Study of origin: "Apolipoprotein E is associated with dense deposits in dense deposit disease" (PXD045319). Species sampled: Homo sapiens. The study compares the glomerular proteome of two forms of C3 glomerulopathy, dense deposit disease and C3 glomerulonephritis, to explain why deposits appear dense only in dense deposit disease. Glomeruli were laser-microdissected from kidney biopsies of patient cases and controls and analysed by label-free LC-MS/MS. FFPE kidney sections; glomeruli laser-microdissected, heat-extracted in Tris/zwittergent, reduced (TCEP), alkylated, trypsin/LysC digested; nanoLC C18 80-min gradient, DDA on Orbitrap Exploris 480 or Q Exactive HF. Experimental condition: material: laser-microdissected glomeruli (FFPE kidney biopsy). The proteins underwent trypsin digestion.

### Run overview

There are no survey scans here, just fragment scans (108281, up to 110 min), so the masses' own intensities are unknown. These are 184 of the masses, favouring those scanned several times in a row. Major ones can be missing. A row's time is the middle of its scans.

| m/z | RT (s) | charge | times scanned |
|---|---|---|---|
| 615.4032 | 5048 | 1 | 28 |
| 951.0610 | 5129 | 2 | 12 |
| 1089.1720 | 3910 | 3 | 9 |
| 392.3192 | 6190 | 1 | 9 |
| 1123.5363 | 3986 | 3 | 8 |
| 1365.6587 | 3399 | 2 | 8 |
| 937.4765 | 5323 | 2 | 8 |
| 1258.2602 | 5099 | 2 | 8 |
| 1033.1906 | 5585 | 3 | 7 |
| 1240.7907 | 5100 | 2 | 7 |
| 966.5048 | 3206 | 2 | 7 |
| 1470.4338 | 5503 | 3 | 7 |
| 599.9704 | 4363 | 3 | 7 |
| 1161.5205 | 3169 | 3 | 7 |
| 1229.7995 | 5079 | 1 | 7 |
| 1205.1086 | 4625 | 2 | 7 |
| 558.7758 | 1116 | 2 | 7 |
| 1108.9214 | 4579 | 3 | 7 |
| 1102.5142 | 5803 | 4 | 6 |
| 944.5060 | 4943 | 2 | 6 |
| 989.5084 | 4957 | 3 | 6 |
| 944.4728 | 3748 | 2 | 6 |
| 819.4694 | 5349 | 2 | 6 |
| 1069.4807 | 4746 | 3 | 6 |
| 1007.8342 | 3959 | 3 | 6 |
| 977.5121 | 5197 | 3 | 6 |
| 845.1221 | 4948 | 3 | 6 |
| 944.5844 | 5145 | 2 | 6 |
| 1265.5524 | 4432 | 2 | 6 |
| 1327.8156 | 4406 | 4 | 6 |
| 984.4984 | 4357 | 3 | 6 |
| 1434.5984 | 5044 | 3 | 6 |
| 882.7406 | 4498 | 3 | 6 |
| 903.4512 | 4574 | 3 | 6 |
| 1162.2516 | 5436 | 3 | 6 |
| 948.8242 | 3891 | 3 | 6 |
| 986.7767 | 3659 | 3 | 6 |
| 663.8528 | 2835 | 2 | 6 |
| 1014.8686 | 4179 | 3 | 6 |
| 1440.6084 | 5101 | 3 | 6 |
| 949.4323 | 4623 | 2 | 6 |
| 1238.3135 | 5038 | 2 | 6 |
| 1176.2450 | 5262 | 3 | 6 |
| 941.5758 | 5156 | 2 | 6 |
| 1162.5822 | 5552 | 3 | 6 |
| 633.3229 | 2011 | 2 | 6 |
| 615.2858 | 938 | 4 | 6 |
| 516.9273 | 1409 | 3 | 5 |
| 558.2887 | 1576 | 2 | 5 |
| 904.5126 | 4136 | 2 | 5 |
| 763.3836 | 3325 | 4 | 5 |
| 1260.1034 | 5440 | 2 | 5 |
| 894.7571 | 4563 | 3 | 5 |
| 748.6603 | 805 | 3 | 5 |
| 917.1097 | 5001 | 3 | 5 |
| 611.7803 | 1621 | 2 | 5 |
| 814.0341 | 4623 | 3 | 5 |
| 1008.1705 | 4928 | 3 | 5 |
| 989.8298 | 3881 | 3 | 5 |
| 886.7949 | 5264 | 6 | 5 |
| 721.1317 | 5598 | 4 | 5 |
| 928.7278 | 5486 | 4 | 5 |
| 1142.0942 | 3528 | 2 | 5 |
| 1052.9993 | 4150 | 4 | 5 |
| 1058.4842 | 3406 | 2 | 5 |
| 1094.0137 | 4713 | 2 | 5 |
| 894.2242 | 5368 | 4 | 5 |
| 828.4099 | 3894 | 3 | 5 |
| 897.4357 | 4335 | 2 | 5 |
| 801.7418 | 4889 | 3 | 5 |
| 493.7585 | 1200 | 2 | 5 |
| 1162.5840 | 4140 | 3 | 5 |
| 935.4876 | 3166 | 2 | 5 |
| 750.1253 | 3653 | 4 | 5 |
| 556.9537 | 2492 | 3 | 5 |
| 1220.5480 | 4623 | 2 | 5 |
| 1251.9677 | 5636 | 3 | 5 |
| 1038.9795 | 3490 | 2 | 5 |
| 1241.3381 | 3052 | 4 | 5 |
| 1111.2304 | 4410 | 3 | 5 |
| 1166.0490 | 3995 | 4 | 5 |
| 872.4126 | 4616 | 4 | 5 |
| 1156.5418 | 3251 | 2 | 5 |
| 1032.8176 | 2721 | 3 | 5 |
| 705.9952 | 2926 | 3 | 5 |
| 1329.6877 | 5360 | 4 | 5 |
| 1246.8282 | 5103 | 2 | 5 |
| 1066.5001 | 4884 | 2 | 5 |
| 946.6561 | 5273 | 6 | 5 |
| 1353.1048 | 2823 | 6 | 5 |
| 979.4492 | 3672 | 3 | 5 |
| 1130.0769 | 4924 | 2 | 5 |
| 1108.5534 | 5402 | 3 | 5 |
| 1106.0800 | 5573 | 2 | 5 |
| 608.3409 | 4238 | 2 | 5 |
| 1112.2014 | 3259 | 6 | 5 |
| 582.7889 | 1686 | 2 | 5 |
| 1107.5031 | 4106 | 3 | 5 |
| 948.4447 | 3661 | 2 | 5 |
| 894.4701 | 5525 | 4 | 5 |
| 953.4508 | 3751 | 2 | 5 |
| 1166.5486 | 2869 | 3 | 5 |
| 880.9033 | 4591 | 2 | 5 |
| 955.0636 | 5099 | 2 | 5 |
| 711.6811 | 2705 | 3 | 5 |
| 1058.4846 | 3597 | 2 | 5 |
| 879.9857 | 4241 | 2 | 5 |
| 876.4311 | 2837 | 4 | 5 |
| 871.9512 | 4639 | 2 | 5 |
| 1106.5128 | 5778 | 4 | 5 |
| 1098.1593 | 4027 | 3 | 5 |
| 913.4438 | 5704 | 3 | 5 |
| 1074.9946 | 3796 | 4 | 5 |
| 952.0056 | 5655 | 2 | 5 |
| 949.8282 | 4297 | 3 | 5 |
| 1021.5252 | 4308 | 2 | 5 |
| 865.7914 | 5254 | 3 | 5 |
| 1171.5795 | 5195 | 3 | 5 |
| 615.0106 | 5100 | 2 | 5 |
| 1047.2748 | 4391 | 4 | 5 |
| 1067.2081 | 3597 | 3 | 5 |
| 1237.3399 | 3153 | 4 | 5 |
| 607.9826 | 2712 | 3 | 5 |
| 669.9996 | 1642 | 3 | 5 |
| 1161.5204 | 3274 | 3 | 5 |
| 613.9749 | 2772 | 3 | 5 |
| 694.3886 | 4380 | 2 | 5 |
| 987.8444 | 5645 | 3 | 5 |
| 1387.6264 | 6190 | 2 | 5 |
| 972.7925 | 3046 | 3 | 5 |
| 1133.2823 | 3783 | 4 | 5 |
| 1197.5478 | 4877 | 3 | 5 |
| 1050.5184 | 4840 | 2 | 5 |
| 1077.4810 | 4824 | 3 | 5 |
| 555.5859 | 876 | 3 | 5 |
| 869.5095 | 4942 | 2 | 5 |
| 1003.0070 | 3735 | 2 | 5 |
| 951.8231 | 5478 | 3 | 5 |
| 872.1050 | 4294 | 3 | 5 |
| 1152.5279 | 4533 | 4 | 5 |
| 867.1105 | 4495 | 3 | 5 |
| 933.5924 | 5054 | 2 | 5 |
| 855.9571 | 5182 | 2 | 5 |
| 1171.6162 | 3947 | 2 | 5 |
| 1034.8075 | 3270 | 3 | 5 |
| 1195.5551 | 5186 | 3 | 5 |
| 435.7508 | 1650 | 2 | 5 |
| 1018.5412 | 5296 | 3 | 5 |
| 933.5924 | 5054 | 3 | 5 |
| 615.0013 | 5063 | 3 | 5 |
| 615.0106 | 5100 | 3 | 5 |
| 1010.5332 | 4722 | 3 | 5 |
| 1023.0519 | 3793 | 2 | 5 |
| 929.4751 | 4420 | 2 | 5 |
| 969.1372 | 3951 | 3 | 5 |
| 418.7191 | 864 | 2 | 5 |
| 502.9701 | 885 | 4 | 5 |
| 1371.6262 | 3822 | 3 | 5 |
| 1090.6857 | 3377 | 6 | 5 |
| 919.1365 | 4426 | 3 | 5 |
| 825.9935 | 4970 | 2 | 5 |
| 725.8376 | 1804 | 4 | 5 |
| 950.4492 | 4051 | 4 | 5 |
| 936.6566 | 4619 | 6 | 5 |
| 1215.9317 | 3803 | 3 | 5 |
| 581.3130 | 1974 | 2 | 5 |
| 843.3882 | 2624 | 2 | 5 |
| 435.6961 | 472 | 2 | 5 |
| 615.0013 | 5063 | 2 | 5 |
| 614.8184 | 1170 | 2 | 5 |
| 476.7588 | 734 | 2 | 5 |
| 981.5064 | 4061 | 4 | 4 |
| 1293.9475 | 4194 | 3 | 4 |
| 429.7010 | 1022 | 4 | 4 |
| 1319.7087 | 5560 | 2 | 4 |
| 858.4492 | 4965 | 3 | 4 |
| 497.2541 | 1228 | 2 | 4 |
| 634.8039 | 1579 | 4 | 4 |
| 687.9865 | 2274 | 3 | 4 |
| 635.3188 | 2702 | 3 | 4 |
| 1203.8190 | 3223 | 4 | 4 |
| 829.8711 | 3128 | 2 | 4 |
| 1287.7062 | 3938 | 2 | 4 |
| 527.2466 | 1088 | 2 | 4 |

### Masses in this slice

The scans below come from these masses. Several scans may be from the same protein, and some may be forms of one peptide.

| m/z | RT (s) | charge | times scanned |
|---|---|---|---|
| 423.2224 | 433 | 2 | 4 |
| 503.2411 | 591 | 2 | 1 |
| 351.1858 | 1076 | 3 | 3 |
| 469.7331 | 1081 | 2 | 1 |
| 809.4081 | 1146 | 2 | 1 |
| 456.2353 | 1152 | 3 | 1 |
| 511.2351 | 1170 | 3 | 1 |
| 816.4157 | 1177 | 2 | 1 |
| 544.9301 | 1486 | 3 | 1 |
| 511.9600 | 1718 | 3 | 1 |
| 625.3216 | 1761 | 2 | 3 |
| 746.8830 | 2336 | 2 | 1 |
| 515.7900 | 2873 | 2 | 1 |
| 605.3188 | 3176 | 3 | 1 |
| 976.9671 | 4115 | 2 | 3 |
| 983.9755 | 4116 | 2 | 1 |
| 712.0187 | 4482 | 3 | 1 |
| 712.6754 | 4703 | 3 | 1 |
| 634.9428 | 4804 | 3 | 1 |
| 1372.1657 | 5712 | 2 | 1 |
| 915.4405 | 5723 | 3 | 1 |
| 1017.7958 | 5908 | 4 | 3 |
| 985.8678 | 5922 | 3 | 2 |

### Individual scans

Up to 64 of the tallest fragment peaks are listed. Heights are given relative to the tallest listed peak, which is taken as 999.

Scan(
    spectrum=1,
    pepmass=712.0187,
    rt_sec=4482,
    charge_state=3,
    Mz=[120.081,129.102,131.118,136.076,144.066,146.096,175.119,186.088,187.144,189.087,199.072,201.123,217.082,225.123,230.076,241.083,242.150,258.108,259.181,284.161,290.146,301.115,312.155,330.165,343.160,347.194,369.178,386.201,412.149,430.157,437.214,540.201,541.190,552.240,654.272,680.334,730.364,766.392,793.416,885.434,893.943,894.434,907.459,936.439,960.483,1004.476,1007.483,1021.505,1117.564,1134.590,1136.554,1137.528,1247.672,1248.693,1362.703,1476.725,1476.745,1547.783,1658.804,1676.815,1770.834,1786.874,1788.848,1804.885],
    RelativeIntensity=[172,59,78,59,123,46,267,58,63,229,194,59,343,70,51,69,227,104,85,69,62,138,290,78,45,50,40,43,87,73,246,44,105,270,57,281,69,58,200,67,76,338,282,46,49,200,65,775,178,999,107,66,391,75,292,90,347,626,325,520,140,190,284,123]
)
First choice: DTLQEANDILNNLKDFDR [0.99]
Source protein: Laminin subunit gamma-1 (LAMC1, P11047)
Identified fragments: [(175.12, "y1"), (290.15, "y2"), (437.21, "y3"), (552.24, "y4"), (680.33, "y5"), (793.42, "y6"), (907.46, "y7"), (1021.51, "y8"), (1134.59, "y9"), (1247.67, "y10"), (1362.70, "y11"), (1476.75, "y12"), (1547.78, "y13"), (1676.82, "y14"), (1804.89, "y15"), (217.08, "b2"), (330.17, "b3"), (1004.48, "y8-NH3"), (1117.56, "y9-NH3"), (730.36, "y12-NH3++"), (1658.80, "y14-H2O"), (1786.87, "y15-H2O"), (893.94, "y15-H2O++"), (894.43, "y15-NH3++"), (199.07, "b2-H2O"), (312.16, "b3-H2O"), (189.09, "a2"), (186.09, "internal AN"), (230.08, "internal ND"), (242.15, "internal LQ"), (258.11, "internal QE"), (301.12, "internal AND"), (343.16, "internal NDI"), (430.16, "internal EAND"), (120.08, "imm. F")]

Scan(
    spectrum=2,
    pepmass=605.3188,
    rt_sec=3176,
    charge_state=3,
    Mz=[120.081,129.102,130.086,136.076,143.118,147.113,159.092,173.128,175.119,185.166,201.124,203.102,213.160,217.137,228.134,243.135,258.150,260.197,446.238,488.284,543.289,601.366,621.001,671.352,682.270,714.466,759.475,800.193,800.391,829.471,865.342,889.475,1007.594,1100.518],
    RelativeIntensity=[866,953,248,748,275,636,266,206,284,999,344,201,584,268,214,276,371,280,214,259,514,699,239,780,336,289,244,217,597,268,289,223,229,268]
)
First choice: GRDTLQEANDILNNLK [0.99]
Source protein: Laminin subunit gamma-1 (LAMC1, P11047)
Identified fragments: [(147.11, "y1"), (260.20, "y2"), (488.28, "y4"), (601.37, "y5"), (829.47, "y7"), (543.29, "b5"), (671.35, "b6"), (800.39, "b7"), (129.10, "y1-H2O"), (130.09, "y1-NH3")]

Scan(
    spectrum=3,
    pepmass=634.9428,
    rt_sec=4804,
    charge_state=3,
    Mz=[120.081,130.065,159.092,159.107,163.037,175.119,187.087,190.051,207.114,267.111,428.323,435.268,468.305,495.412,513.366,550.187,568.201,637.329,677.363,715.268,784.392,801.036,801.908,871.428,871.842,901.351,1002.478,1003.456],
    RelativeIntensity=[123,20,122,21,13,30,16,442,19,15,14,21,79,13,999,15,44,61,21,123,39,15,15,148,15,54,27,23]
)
First choice: HEDGEFWMSFSDFLR [0.99]
Source protein: Calpain-2 catalytic subunit (CAPN2, P17655)
Identified fragments: [(175.12, "y1"), (435.27, "y3"), (637.33, "y5"), (784.39, "y6"), (871.43, "y7"), (1002.48, "y8"), (267.11, "b2"), (568.20, "b5"), (715.27, "b6"), (901.35, "b7"), (550.19, "b5-H2O"), (120.08, "imm. F"), (159.09, "imm. W")]

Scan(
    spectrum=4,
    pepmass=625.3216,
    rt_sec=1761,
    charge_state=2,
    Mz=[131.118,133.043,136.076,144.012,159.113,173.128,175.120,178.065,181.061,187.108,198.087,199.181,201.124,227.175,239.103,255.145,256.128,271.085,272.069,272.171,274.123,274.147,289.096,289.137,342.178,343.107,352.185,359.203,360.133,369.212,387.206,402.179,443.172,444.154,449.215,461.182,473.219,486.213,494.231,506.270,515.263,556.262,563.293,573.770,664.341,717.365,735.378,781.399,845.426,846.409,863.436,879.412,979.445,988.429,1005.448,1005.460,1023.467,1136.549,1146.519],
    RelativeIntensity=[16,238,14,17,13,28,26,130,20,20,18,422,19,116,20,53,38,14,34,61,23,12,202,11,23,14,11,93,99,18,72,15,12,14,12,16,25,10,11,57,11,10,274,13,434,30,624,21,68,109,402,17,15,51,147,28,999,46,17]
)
First choice: LIC[Carbamidomethyl]QATGFSPR [0.99]
Source protein: Immunoglobulin heavy constant mu (IGHM, P01871) (or a close relative)
Identified fragments: [(175.12, "y1"), (272.17, "y2"), (359.20, "y3"), (506.27, "y4"), (563.29, "y5"), (664.34, "y6"), (735.38, "y7"), (863.44, "y8"), (1023.47, "y9"), (1136.55, "y10"), (227.18, "b2"), (387.21, "b3"), (515.26, "b4"), (255.15, "y2-NH3"), (342.18, "y3-NH3"), (717.37, "y7-H2O"), (845.43, "y8-H2O"), (846.41, "y8-NH3"), (1005.46, "y9-H2O"), (199.18, "a2"), (274.12, "internal IC[Carbamidomethyl]"), (289.10, "internal C[Carbamidomethyl]Q"), (360.13, "internal C[Carbamidomethyl]QA"), (402.18, "internal IC[Carbamidomethyl]Q"), (461.18, "internal C[Carbamidomethyl]QAT"), (473.22, "internal IC[Carbamidomethyl]QA"), (133.04, "imm. C(cam)")]

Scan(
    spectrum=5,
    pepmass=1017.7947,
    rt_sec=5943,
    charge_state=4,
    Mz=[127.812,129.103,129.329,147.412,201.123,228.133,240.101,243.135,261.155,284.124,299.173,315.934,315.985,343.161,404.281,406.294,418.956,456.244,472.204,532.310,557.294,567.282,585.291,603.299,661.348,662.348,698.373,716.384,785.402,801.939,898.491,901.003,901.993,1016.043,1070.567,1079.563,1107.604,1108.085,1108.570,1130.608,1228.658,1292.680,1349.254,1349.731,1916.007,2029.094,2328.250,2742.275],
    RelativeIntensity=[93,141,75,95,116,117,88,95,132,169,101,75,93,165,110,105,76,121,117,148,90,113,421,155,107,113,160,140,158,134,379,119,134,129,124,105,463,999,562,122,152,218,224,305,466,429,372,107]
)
First choice: N[Deamidated]SVTSLLSIINDLLEQLGQLDTVDLNKLNEIEGTLNK [0.90]
Source protein: Laminin subunit gamma-1 (LAMC1, P11047)
Identified fragments: [(261.16, "y2"), (532.31, "y5"), (661.35, "y6"), (1130.61, "y10"), (901.00, "y16++"), (1916.01, "y17"), (2029.09, "y18"), (1107.60, "y20++"), (1292.68, "y23++"), (603.30, "b6"), (716.38, "b7"), (129.10, "y1-H2O"), (557.29, "y10-NH3++"), (1070.57, "y19-NH3++"), (284.12, "b3-H2O"), (472.20, "b5-H2O"), (585.29, "b6-H2O"), (698.37, "b7-H2O"), (785.40, "b8-H2O"), (898.49, "b9-H2O"), (201.12, "internal VT"), (228.13, "internal IN"), (243.14, "internal LE"), (299.17, "internal QLG"), (343.16, "internal IND"), (456.24, "internal IIND")]

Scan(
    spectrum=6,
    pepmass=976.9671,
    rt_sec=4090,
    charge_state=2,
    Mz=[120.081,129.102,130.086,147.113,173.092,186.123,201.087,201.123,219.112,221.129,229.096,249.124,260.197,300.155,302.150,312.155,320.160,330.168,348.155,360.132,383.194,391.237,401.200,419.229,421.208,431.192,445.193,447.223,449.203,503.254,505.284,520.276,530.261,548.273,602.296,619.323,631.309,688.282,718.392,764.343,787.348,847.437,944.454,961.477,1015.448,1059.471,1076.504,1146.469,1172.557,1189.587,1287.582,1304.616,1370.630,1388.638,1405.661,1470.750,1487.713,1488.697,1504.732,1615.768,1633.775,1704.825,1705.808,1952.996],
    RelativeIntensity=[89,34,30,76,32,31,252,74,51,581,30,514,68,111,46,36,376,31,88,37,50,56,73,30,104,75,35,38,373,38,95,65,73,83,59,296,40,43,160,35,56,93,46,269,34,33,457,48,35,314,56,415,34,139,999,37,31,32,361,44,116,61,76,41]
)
First choice: TFAEVTDLDNEVNNMLK [0.99]
Source protein: Laminin subunit gamma-1 (LAMC1, P11047)
Identified fragments: [(147.11, "y1"), (260.20, "y2"), (391.24, "y3"), (505.28, "y4"), (619.32, "y5"), (718.39, "y6"), (847.44, "y7"), (961.48, "y8"), (1076.50, "y9"), (1189.59, "y10"), (1304.62, "y11"), (1405.66, "y12"), (1504.73, "y13"), (1633.78, "y14"), (1704.83, "y15"), (249.12, "b2"), (320.16, "b3"), (449.20, "b4"), (548.27, "b5"), (764.34, "b7"), (129.10, "y1-H2O"), (130.09, "y1-NH3"), (602.30, "y5-NH3"), (944.45, "y8-NH3"), (1059.47, "y9-NH3"), (1172.56, "y10-NH3"), (1287.58, "y11-NH3"), (1388.64, "y12-NH3"), (1487.71, "y13-NH3"), (1615.77, "y14-H2O"), (302.15, "b3-H2O"), (431.19, "b4-H2O"), (530.26, "b5-H2O"), (631.31, "b6-H2O"), (221.13, "a2"), (421.21, "a4"), (520.28, "a5"), (173.09, "internal AE-CO"), (201.09, "internal AE"), (201.12, "internal VT"), (219.11, "internal FA"), (300.16, "internal AEV"), (312.16, "internal EVT-H2O"), (330.17, "internal EVT"), (348.16, "internal FAE"), (360.13, "internal NNM"), (401.20, "internal AEVT"), (445.19, "internal EVTD"), (447.22, "internal FAEV"), (120.08, "imm. F")]

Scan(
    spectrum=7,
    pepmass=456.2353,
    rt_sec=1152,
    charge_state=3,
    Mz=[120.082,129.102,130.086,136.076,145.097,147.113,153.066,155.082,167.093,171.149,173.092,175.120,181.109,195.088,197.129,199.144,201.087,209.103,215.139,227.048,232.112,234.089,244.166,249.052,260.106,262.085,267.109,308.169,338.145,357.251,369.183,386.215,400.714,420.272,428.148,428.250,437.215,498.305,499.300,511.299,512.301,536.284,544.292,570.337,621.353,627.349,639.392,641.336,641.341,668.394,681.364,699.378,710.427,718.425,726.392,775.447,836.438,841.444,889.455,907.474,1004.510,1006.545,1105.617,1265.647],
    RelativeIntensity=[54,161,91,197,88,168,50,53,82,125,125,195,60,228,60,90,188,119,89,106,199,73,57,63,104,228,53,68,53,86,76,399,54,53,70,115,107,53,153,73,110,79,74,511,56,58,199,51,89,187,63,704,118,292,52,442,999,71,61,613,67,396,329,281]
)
First choice: TC[Carbamidomethyl]VVAHEALPNR [0.99]
Source protein: Immunoglobulin heavy constant mu (IGHM, P01871) (or a close relative)
Identified fragments: [(175.12, "y1"), (386.22, "y3"), (499.30, "y4"), (570.34, "y5"), (699.38, "y6"), (836.44, "y7"), (907.47, "y8"), (1006.55, "y9"), (1105.62, "y10"), (1265.65, "y11"), (262.09, "b2"), (681.36, "y6-H2O"), (889.46, "y8-H2O"), (234.09, "a2"), (171.15, "internal VV-CO"), (173.09, "internal EA-CO"), (181.11, "internal AH-CO"), (199.14, "internal VV"), (201.09, "internal EA"), (209.10, "internal AH"), (232.11, "internal C[Carbamidomethyl]V-CO"), (260.11, "internal C[Carbamidomethyl]V"), (267.11, "internal HE"), (308.17, "internal VAH"), (338.15, "internal AHE"), (437.22, "internal VAHE")]

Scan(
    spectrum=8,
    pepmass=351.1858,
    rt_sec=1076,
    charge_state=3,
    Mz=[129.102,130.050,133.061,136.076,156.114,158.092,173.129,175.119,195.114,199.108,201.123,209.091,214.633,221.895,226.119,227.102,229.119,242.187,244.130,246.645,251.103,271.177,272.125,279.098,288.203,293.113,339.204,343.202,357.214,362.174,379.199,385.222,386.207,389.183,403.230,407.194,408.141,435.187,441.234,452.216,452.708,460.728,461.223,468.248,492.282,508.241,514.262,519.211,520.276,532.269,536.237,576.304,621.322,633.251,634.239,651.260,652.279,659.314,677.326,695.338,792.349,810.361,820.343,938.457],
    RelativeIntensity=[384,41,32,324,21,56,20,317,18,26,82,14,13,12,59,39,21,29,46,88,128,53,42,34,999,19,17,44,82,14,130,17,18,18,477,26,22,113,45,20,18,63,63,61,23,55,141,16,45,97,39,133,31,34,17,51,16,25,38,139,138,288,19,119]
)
First choice: LKDYEDLR [0.99]
Source protein: Laminin subunit gamma-1 (LAMC1, P11047)
Identified fragments: [(175.12, "y1"), (288.20, "y2"), (403.23, "y3"), (532.27, "y4"), (695.34, "y5"), (810.36, "y6"), (938.46, "y7"), (242.19, "b2"), (357.21, "b3"), (520.28, "b4"), (158.09, "y1-NH3"), (271.18, "y2-NH3"), (385.22, "y3-H2O"), (386.21, "y3-NH3"), (514.26, "y4-H2O"), (677.33, "y5-H2O"), (792.35, "y6-H2O"), (460.73, "y7-H2O++"), (461.22, "y7-NH3++"), (339.20, "b3-H2O"), (492.28, "a4"), (201.12, "internal DL-CO"), (229.12, "internal DL"), (244.13, "internal KD"), (251.10, "internal DY-CO"), (279.10, "internal DY"), (293.11, "internal YE"), (407.19, "internal KDY"), (408.14, "internal DYE"), (536.24, "internal KDYE"), (136.08, "imm. Y")]

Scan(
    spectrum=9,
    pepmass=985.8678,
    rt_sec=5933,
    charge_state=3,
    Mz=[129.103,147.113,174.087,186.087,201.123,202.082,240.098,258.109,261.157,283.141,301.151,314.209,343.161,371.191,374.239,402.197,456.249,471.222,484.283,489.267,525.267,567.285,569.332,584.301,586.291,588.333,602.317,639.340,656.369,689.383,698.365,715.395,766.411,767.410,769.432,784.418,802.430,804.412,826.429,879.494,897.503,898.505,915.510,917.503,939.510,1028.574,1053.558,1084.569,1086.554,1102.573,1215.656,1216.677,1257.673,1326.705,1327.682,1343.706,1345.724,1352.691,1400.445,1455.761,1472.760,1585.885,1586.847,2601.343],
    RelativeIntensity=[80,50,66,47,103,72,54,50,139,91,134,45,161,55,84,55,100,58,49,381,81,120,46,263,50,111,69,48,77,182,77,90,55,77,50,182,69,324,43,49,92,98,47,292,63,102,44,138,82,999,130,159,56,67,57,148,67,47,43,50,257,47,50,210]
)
First choice: NSVTSLLSIINDLLEQLGQLDTVDLNK [0.99]
Source protein: Laminin subunit gamma-1 (LAMC1, P11047)
Identified fragments: [(147.11, "y1"), (261.16, "y2"), (374.24, "y3"), (489.27, "y4"), (588.33, "y5"), (689.38, "y6"), (804.41, "y7"), (917.50, "y8"), (1102.57, "y10"), (1215.66, "y11"), (1343.71, "y12"), (1472.76, "y13"), (202.08, "b2"), (301.15, "b3"), (402.20, "b4"), (602.32, "b6"), (715.40, "b7"), (802.43, "b8"), (915.51, "b9"), (1257.67, "b12"), (129.10, "y1-H2O"), (1084.57, "y10-H2O"), (1326.71, "y12-NH3"), (283.14, "b3-H2O"), (471.22, "b5-H2O"), (584.30, "b6-H2O"), (698.37, "b7-NH3"), (784.42, "b8-H2O"), (897.50, "b9-H2O"), (898.51, "b9-NH3"), (174.09, "a2"), (186.09, "internal GQ"), (201.12, "internal VT"), (240.10, "internal EQ-H2O"), (258.11, "internal EQ"), (314.21, "internal SLL"), (343.16, "internal IND"), (371.19, "internal LEQ"), (456.25, "internal IIND")]

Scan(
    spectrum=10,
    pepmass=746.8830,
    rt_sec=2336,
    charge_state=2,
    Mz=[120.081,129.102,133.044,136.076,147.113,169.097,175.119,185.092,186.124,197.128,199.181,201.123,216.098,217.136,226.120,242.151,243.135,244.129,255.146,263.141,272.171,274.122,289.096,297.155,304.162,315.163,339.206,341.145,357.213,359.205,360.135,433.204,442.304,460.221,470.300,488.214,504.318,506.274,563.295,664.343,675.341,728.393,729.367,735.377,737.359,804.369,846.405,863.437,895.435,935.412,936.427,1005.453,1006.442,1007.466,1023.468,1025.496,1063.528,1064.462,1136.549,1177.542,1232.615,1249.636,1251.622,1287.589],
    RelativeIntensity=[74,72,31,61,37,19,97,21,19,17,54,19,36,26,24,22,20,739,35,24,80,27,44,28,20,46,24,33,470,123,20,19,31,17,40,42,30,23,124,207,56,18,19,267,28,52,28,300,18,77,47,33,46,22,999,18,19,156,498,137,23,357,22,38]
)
Compared with scan 4, the neutral mass is about 243.12 Da heavier. Shared peaks include that scan's y3, y4, y5, y6, y7, y8, y9 and y10. Moved by the same mass: scan 4's b2 to 470.30 (b4 here).
First choice: SK[Formyl]LIC[Carbamidomethyl]QATGFSPR [0.90]
Source protein: Immunoglobulin heavy constant mu (IGHM, P01871) (or a close relative)
Identified fragments: [(175.12, "y1"), (272.17, "y2"), (359.21, "y3"), (506.27, "y4"), (563.30, "y5"), (664.34, "y6"), (735.38, "y7"), (863.44, "y8"), (1023.47, "y9"), (1136.55, "y10"), (1249.64, "y11"), (244.13, "b2"), (357.21, "b3"), (470.30, "b4"), (255.15, "y2-NH3"), (846.41, "y8-NH3"), (1005.45, "y9-H2O"), (1006.44, "y9-NH3"), (1232.62, "y11-NH3"), (226.12, "b2-H2O"), (339.21, "b3-H2O"), (442.30, "a4"), (185.09, "internal SP"), (274.12, "internal IC[Carbamidomethyl]"), (289.10, "internal C[Carbamidomethyl]Q"), (360.14, "internal C[Carbamidomethyl]QA"), (120.08, "imm. F"), (133.04, "imm. C(cam)")]

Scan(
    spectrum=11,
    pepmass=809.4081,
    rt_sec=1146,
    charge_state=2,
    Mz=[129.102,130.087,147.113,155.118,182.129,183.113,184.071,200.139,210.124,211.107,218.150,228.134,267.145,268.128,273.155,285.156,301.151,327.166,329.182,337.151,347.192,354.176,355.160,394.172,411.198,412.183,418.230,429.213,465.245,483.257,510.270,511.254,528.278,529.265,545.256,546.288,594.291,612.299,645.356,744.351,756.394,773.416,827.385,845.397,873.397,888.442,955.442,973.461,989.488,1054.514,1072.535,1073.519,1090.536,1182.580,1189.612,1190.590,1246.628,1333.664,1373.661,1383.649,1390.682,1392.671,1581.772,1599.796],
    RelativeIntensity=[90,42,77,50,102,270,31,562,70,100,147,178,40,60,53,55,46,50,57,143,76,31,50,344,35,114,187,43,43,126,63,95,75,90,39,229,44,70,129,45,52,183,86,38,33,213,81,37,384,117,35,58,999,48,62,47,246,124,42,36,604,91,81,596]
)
First choice: QVGSGVTTDQVQAEAK [0.99]
Source protein: Immunoglobulin heavy constant mu (IGHM, P01871) (or a close relative)
Identified fragments: [(147.11, "y1"), (218.15, "y2"), (347.19, "y3"), (418.23, "y4"), (546.29, "y5"), (645.36, "y6"), (773.42, "y7"), (888.44, "y8"), (989.49, "y9"), (1090.54, "y10"), (1189.61, "y11"), (1246.63, "y12"), (1333.66, "y13"), (1390.68, "y14"), (228.13, "b2"), (285.16, "b3"), (429.21, "b5"), (528.28, "b6"), (845.40, "b9"), (973.46, "b10"), (1072.54, "b11"), (129.10, "y1-H2O"), (130.09, "y1-NH3"), (329.18, "y3-H2O"), (529.27, "y5-NH3"), (756.39, "y7-NH3"), (1073.52, "y10-NH3"), (1373.66, "y14-NH3"), (210.12, "b2-H2O"), (211.11, "b2-NH3"), (267.15, "b3-H2O"), (268.13, "b3-NH3"), (354.18, "b4-H2O"), (355.16, "b4-NH3"), (411.20, "b5-H2O"), (412.18, "b5-NH3"), (510.27, "b6-H2O"), (511.25, "b6-NH3"), (612.30, "b7-NH3"), (827.39, "b9-H2O"), (955.44, "b10-H2O"), (1054.51, "b11-H2O"), (1182.58, "b12-H2O"), (1383.65, "b14-NH3"), (200.14, "a2"), (301.15, "internal VGSG")]

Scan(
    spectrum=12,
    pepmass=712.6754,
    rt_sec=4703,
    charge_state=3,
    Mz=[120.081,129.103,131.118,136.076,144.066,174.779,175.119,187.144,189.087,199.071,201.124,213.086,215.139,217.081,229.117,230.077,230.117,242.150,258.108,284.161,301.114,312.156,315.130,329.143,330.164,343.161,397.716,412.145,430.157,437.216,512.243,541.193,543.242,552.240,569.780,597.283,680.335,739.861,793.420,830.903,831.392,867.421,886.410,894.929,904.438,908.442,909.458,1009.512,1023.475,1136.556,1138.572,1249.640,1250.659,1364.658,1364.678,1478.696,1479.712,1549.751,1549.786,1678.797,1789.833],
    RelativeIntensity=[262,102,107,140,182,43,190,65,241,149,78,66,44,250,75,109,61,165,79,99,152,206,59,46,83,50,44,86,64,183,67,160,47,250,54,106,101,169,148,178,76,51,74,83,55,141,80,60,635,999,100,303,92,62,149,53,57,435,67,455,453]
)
Compared with scan 1, this peptide measures about 1.97 Da heavier. Shared peaks include scan 1's b2, b3, y1, y3, y4, y5 and y6. Moved by the same mass: that scan's y8 to 1023.48, y9 to 1136.56, y10 to 1249.64, y11 to 1364.68, y12 to 1478.70.
First choice: DTLQEANDILN[Deamidated]N[Deamidated]LKDFDR [0.99]
Source protein: Laminin subunit gamma-1 (LAMC1, P11047)
Identified fragments: [(175.12, "y1"), (437.22, "y3"), (552.24, "y4"), (680.34, "y5"), (793.42, "y6"), (908.44, "y7"), (1023.48, "y8"), (512.24, "y8++"), (1136.56, "y9"), (1249.64, "y10"), (1364.68, "y11"), (1478.70, "y12"), (739.86, "y12++"), (1549.75, "y13"), (1678.80, "y14"), (217.08, "b2"), (330.16, "b3"), (830.90, "y14-H2O++"), (831.39, "y14-NH3++"), (1789.83, "y15-NH3"), (894.93, "y15-H2O++"), (199.07, "b2-H2O"), (312.16, "b3-H2O"), (189.09, "a2"), (187.14, "internal TL-CO"), (201.12, "internal DI-CO"), (215.14, "internal TL"), (229.12, "internal DI"), (230.08, "internal ND"), (242.15, "internal LQ"), (258.11, "internal QE"), (301.11, "internal AND"), (315.13, "internal EAN"), (329.14, "internal QEA"), (343.16, "internal NDI"), (430.16, "internal EAND"), (120.08, "imm. F"), (1479.71, "y12 M+1")]

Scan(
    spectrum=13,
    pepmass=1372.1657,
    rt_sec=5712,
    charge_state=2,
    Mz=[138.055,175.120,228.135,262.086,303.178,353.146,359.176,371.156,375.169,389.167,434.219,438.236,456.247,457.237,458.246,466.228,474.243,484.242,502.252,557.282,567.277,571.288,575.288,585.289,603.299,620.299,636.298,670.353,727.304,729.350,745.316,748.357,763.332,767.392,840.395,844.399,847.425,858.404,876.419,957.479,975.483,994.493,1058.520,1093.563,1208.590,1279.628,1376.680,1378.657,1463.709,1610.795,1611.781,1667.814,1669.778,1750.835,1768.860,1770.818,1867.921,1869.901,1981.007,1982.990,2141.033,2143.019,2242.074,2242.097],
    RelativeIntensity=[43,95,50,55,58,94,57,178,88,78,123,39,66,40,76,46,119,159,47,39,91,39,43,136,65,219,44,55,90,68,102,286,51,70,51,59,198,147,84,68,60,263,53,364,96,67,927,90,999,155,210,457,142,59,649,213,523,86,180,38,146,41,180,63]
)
First choice: ESATITC[Carbamidomethyl]LVTGFSPADVFVQWMQR [0.99]
Source protein: Immunoglobulin heavy constant mu (IGHM, P01871) (or a close relative)
Identified fragments: [(175.12, "y1"), (303.18, "y2"), (434.22, "y3"), (620.30, "y4"), (748.36, "y5"), (847.43, "y6"), (994.49, "y7"), (1093.56, "y8"), (1208.59, "y9"), (1279.63, "y10"), (1376.68, "y11"), (1463.71, "y12"), (1610.80, "y13"), (1667.81, "y14"), (1768.86, "y15"), (1867.92, "y16"), (1981.01, "y17"), (2141.03, "y18"), (2242.07, "y19"), (389.17, "b4"), (502.25, "b5"), (603.30, "b6"), (763.33, "b7"), (876.42, "b8"), (975.48, "b9"), (1750.84, "y15-H2O"), (371.16, "b4-H2O"), (484.24, "b5-H2O"), (585.29, "b6-H2O"), (745.32, "b7-H2O"), (858.40, "b8-H2O"), (957.48, "b9-H2O"), (1058.52, "b10-H2O"), (228.14, "internal VQ"), (262.09, "internal TC[Carbamidomethyl]"), (375.17, "internal ITC[Carbamidomethyl]"), (474.24, "internal TC[Carbamidomethyl]LV")]

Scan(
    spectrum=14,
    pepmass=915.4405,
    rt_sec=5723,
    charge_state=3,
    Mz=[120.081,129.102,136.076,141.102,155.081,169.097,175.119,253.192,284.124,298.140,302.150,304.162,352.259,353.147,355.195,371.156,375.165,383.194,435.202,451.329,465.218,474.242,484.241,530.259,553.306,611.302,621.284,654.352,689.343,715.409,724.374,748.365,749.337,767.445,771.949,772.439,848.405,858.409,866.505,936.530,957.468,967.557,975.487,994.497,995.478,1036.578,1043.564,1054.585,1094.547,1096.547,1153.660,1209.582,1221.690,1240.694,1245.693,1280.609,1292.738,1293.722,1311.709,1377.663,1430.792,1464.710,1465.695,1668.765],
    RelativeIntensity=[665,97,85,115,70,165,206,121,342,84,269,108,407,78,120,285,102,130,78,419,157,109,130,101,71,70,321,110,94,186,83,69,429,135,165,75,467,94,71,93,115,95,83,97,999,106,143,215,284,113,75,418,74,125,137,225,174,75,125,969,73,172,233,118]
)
Against scan 13, the neutral mass is about 0.98 Da heavier. Shared peaks include that scan's b9 and y1. Moved by the same mass: scan 13's y2 to 304.16, y3 to 435.20, y4 to 621.28, y5 to 749.34, y6 to 848.41.
First choice: ESATITC[Carbamidomethyl]LVTGFSPADVFVQWMQ[Deamidated]R [0.99]
Source protein: Immunoglobulin heavy constant mu (IGHM, P01871) (or a close relative)
Identified fragments: [(175.12, "y1"), (304.16, "y2"), (435.20, "y3"), (621.28, "y4"), (749.34, "y5"), (848.41, "y6"), (995.48, "y7"), (1094.55, "y8"), (1209.58, "y9"), (1377.66, "y11"), (689.34, "y11++"), (1668.77, "y14"), (975.49, "b9"), (1280.61, "b12"), (1464.71, "b14"), (371.16, "b4-H2O"), (484.24, "b5-H2O"), (858.41, "b8-H2O"), (957.47, "b9-H2O"), (141.10, "internal PA-CO"), (169.10, "internal PA"), (284.12, "internal PAD"), (383.19, "internal PADV"), (474.24, "internal TC[Carbamidomethyl]LV"), (530.26, "internal PADVF"), (120.08, "imm. F")]

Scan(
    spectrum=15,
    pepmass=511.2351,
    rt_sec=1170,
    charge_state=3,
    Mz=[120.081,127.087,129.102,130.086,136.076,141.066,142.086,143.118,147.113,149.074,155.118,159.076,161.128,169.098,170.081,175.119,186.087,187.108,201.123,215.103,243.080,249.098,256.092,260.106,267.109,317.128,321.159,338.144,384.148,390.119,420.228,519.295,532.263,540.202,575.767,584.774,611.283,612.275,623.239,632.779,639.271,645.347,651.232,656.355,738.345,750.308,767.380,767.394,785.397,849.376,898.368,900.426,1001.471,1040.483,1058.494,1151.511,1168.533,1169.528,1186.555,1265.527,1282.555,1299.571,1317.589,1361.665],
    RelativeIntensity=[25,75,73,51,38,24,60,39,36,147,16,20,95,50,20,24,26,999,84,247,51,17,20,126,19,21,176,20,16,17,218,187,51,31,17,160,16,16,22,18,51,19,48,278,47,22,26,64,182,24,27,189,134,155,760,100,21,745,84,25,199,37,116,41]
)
First choice: DVMQGTDEHVVC[Propionamide]K [0.75]
Source protein: Immunoglobulin heavy constant mu (IGHM, P01871), if the peptide is right
Identified fragments: [(147.11, "y1"), (321.16, "y2"), (420.23, "y3"), (519.30, "y4"), (656.36, "y5"), (785.40, "y6"), (900.43, "y7"), (1001.47, "y8"), (1058.49, "y9"), (1186.56, "y10"), (1317.59, "y11"), (215.10, "b2"), (129.10, "y1-H2O"), (130.09, "y1-NH3"), (767.38, "y6-H2O"), (1040.48, "y9-H2O"), (1168.53, "y10-H2O"), (1169.53, "y10-NH3"), (584.77, "y10-H2O++"), (1299.57, "y11-H2O"), (187.11, "a2"), (141.07, "internal GT-H2O"), (159.08, "internal GT"), (186.09, "internal QG"), (249.10, "internal EH-H2O"), (260.11, "internal MQ"), (267.11, "internal EH"), (317.13, "internal MQG")]

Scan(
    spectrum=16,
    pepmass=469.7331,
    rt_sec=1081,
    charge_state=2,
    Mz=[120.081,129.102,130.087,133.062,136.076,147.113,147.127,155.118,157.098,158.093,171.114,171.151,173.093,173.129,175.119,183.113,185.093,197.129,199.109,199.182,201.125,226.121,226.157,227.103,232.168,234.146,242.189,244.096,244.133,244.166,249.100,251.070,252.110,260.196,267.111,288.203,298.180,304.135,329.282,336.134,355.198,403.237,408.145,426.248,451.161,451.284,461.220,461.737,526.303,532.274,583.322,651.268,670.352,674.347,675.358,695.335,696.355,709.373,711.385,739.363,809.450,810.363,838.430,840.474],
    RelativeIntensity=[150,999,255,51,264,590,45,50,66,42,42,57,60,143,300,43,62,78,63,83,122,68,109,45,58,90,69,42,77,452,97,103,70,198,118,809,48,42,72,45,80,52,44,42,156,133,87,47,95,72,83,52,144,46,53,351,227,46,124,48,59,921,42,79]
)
Relative to scan 8, the neutral mass is about 113.08 Da lighter. Shared peaks include scan 8's y1, y2, y4, y5 and y6. Shifted by that mass: scan 8's b3 to 244.13 (b2 here).
First choice: KDYEDLR [0.99]
Source protein: Laminin subunit gamma-1 (LAMC1, P11047)
Identified fragments: [(175.12, "y1"), (288.20, "y2"), (532.27, "y4"), (695.34, "y5"), (810.36, "y6"), (244.13, "b2"), (651.27, "b5"), (158.09, "y1-NH3"), (226.12, "b2-H2O"), (227.10, "b2-NH3"), (461.22, "precursor-NH3++"), (136.08, "imm. Y")]

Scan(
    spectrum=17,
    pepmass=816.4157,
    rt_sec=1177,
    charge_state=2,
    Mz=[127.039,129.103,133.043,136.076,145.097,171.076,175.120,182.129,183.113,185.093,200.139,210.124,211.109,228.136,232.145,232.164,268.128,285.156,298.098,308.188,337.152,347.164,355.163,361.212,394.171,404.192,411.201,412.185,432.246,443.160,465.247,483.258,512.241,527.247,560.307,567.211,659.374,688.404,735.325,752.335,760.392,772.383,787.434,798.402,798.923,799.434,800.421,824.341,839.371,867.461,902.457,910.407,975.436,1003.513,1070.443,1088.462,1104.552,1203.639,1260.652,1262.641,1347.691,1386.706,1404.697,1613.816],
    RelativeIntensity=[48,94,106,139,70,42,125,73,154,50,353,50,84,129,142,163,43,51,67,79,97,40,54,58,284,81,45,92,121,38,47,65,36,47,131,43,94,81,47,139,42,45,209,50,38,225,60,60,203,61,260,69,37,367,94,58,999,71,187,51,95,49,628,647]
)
First choice: QVGSGVTTDQVQAE[Methyl]AK [0.45]; or QVGSGVTTDQVQAEAK[Methyl] [0.25]
The doubt is over which residue is modified.
Source protein: Immunoglobulin heavy constant mu (IGHM, P01871) (or a close relative), if the peptide is right
Identified fragments for the first candidate: [(361.21, "y3"), (432.25, "y4"), (560.31, "y5"), (659.37, "y6"), (787.43, "y7"), (902.46, "y8"), (1003.51, "y9"), (1104.55, "y10"), (1203.64, "y11"), (1260.65, "y12"), (1347.69, "y13"), (1404.70, "y14"), (228.14, "b2"), (285.16, "b3"), (129.10, "y1-H2O"), (1386.71, "y14-H2O"), (210.12, "b2-H2O"), (211.11, "b2-NH3"), (268.13, "b3-NH3"), (355.16, "b4-NH3"), (411.20, "b5-H2O"), (412.19, "b5-NH3"), (200.14, "a2")]

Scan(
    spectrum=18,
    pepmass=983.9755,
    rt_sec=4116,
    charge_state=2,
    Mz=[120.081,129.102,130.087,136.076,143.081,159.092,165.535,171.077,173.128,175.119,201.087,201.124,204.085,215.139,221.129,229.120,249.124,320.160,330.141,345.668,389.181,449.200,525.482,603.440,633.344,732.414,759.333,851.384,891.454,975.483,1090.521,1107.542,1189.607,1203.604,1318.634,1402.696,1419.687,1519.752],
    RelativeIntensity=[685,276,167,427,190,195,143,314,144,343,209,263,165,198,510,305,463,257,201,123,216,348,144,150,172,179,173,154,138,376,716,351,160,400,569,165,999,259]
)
First choice: no confident match

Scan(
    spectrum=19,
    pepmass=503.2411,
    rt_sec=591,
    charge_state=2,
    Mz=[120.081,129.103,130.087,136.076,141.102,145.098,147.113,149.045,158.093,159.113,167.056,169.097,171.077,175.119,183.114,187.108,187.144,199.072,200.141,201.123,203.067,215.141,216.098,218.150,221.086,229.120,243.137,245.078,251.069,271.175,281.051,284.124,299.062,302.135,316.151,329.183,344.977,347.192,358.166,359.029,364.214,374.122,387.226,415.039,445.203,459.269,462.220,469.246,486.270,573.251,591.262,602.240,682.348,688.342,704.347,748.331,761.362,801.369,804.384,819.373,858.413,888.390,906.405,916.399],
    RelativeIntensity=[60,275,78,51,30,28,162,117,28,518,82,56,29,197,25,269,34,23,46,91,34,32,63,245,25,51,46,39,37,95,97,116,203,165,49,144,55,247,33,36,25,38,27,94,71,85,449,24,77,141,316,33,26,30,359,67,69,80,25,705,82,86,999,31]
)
First choice: VSDLEN[Deamidated]EAK [0.99]
Source protein: Laminin subunit gamma-1 (LAMC1, P11047)
Identified fragments: [(147.11, "y1"), (218.15, "y2"), (347.19, "y3"), (462.22, "y4"), (591.26, "y5"), (704.35, "y6"), (819.37, "y7"), (906.41, "y8"), (187.11, "b2"), (302.14, "b3"), (129.10, "y1-H2O"), (130.09, "y1-NH3"), (200.14, "y2-H2O"), (201.12, "y2-NH3"), (329.18, "y3-H2O"), (573.25, "y5-H2O"), (801.37, "y7-H2O"), (888.39, "y8-H2O"), (169.10, "b2-H2O"), (284.12, "b3-H2O"), (159.11, "a2"), (203.07, "internal SD"), (215.14, "internal LE-CO"), (229.12, "internal DL"), (243.14, "internal LE"), (245.08, "internal EN[Deamidated]"), (316.15, "internal SDL"), (374.12, "internal EN[Deamidated]E")]

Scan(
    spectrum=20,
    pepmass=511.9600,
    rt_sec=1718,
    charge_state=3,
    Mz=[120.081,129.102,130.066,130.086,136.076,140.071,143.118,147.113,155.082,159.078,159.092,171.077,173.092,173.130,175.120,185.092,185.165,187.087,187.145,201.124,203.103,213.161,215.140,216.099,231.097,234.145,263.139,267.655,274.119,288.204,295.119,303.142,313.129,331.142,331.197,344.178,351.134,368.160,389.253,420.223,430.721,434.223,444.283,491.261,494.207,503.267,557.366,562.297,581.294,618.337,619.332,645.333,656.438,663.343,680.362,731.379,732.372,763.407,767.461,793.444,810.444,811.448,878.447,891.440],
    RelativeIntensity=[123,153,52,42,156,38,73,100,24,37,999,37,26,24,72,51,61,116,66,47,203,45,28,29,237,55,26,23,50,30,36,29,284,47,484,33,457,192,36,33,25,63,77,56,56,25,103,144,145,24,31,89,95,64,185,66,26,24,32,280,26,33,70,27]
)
First choice: GGK[Methyl]YAATSQVLLPSK [0.85]
Source protein: Immunoglobulin heavy constant mu (IGHM, P01871) (or a close relative)
Identified fragments: [(147.11, "y1"), (234.15, "y2"), (331.20, "y3"), (444.28, "y4"), (557.37, "y5"), (656.44, "y6"), (420.22, "b4"), (491.26, "b5"), (562.30, "b6"), (663.34, "b7"), (878.45, "b9"), (129.10, "y1-H2O"), (130.09, "y1-NH3"), (767.46, "y7-NH3"), (120.08, "b3-H2O++"), (645.33, "b7-H2O"), (732.37, "b8-H2O"), (430.72, "b9-H2O++"), (136.08, "imm. Y")]

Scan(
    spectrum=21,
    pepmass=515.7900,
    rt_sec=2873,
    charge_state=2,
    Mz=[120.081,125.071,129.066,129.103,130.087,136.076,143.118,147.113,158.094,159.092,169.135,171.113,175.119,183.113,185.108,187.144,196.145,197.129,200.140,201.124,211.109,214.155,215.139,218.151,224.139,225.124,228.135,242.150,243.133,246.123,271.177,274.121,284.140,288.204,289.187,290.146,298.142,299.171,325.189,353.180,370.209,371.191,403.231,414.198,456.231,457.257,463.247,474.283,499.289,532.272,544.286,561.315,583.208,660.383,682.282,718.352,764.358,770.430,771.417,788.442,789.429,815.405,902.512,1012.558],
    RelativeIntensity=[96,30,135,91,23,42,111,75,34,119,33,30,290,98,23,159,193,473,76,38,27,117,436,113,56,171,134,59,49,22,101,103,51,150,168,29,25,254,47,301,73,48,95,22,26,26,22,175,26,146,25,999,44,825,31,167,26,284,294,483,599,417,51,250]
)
First choice: QIQ[Deamidated]VSWLR [0.75]; or Q[Deamidated]IQVSWLR [0.15]; or QIQVSWLR via the M+1 peak [0.05]
Source protein: Immunoglobulin heavy constant mu (IGHM, P01871)
Identified fragments for the first candidate: [(175.12, "y1"), (288.20, "y2"), (474.28, "y3"), (561.32, "y4"), (660.38, "y5"), (789.43, "y6"), (902.51, "y7"), (242.15, "b2"), (371.19, "b3"), (158.09, "y1-NH3"), (271.18, "y2-NH3"), (457.26, "y3-NH3"), (544.29, "y4-NH3"), (771.42, "y6-H2O"), (224.14, "b2-H2O"), (225.12, "b2-NH3"), (353.18, "b3-H2O"), (214.16, "a2"), (215.14, "internal IQ[Deamidated]-CO"), (243.13, "internal IQ[Deamidated]"), (246.12, "internal SW-CO"), (274.12, "internal SW"), (159.09, "imm. W")]

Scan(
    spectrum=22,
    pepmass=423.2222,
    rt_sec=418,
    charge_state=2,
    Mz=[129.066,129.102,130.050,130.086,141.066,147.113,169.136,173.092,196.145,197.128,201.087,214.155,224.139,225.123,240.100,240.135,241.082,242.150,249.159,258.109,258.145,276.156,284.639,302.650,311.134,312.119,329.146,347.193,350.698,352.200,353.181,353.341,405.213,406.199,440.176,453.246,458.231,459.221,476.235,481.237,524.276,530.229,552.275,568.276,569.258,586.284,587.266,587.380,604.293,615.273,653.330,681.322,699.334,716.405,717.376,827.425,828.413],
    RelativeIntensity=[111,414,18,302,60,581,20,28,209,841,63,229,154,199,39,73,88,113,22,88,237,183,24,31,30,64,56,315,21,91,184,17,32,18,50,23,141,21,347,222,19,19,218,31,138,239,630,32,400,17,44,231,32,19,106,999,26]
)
First choice: QLQEAEK [0.99]
Source protein: Laminin subunit gamma-1 (LAMC1, P11047)
Identified fragments: [(147.11, "y1"), (276.16, "y2"), (347.19, "y3"), (476.24, "y4"), (604.29, "y5"), (302.65, "y5++"), (717.38, "y6"), (242.15, "b2"), (699.33, "b6"), (129.10, "y1-H2O"), (130.09, "y1-NH3"), (258.15, "y2-H2O"), (586.28, "y5-H2O"), (587.27, "y5-NH3"), (224.14, "b2-H2O"), (225.12, "b2-NH3"), (352.20, "b3-H2O"), (353.18, "b3-NH3"), (481.24, "b4-H2O"), (552.28, "b5-H2O"), (681.32, "b6-H2O"), (214.16, "a2"), (173.09, "internal EA-CO"), (201.09, "internal EA"), (240.10, "internal QE-H2O"), (258.11, "internal QE"), (311.13, "internal QEA-H2O"), (329.15, "internal QEA")]

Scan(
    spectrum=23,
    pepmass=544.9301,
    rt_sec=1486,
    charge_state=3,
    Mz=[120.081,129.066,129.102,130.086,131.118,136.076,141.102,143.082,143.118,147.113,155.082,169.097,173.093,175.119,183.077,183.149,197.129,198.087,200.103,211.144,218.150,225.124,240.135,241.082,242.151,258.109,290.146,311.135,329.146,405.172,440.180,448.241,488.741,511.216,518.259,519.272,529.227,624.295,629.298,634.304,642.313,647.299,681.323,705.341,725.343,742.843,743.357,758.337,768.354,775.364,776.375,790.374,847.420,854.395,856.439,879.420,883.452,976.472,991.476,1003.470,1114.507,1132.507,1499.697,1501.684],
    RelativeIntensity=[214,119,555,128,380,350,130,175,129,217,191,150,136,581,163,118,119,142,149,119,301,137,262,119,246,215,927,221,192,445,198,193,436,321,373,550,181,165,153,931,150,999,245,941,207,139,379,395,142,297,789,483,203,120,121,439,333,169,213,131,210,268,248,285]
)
First choice: EAQQ[Deamidated]ALGSAAADATEAK [0.98]
Source protein: Laminin subunit gamma-1 (LAMC1, P11047)
Identified fragments: [(147.11, "y1"), (218.15, "y2"), (448.24, "y4"), (519.27, "y5"), (634.30, "y6"), (705.34, "y7"), (776.38, "y8"), (847.42, "y9"), (991.48, "y11"), (329.15, "b3"), (529.23, "b5"), (642.31, "b6"), (1114.51, "b12"), (129.10, "y1-H2O"), (130.09, "y1-NH3"), (743.36, "y16-H2O++"), (183.08, "b2-H2O"), (311.14, "b3-H2O"), (440.18, "b4-H2O"), (511.22, "b5-H2O"), (624.30, "b6-H2O"), (681.32, "b7-H2O"), (768.35, "b8-H2O"), (173.09, "a2"), (242.15, "internal ALG"), (258.11, "internal AAD")]

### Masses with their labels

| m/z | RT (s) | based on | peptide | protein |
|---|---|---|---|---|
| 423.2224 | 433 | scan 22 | QLQEAEK | LAMC1 |
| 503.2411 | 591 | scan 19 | VSDLEN[Deamidated]EAK | LAMC1 |
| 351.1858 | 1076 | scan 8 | LKDYEDLR | LAMC1 |
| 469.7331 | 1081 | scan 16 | KDYEDLR | LAMC1 |
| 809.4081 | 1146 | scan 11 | QVGSGVTTDQVQAEAK | IGHM (or a close relative) |
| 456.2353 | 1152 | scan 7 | TC[Carbamidomethyl]VVAHEALPNR | IGHM (or a close relative) |
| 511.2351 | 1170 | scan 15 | DVMQGTDEHVVC[Propionamide]K (uncertain) | IGHM, if the peptide is right |
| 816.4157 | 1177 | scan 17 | QVGSGVTTDQVQAE[Methyl]AK (only a guess) | IGHM (or a close relative), if the peptide is right |
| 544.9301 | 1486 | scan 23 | EAQQ[Deamidated]ALGSAAADATEAK | LAMC1 |
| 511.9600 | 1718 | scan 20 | GGK[Methyl]YAATSQVLLPSK | IGHM (or a close relative) |
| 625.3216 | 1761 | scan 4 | LIC[Carbamidomethyl]QATGFSPR | IGHM (or a close relative) |
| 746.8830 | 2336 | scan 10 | SK[Formyl]LIC[Carbamidomethyl]QATGFSPR | IGHM (or a close relative) |
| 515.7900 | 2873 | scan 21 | QIQ[Deamidated]VSWLR (modification uncertain) | IGHM |
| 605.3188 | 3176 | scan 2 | GRDTLQEANDILNNLK | LAMC1 |
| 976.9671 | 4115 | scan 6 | TFAEVTDLDNEVNNMLK | LAMC1 |
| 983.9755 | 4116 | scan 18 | unknown | - |
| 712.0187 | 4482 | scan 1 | DTLQEANDILNNLKDFDR | LAMC1 |
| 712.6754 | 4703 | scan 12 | DTLQEANDILN[Deamidated]N[Deamidated]LKDFDR | LAMC1 |
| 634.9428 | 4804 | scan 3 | HEDGEFWMSFSDFLR | CAPN2 |
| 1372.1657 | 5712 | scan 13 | ESATITC[Carbamidomethyl]LVTGFSPADVFVQWMQR | IGHM (or a close relative) |
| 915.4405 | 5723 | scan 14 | ESATITC[Carbamidomethyl]LVTGFSPADVFVQWMQ[Deamidated]R | IGHM (or a close relative) |
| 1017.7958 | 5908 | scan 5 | N[Deamidated]SVTSLLSIINDLLEQLGQLDTVDLNKLNEIEGTLNK | LAMC1 |
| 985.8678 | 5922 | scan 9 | NSVTSLLSIINDLLEQLGQLDTVDLNK | LAMC1 |

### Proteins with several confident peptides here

- Scans 1, 2, 5, 6, 8, 9, 12, 16, 19, 22 and 23: 10 peptides of Laminin subunit gamma-1 (LAMC1, P11047). These scans cover residues 1304-1311, 1356-1375, 1407-1423, 1450-1473, 1508-1544 and 1558-1566 of its 1609 residues.
- Scans 4, 7, 10, 11, 13, 14, 20 and 21: 7 peptides of Immunoglobulin heavy constant mu (IGHM, P01871). These scans cover residues 62-76, 130-150, 154-169, 345-368 and 412-423 of its 474 residues. 6 of the peptides could also come from a close relative. Scans 15 and 17 may belong here too.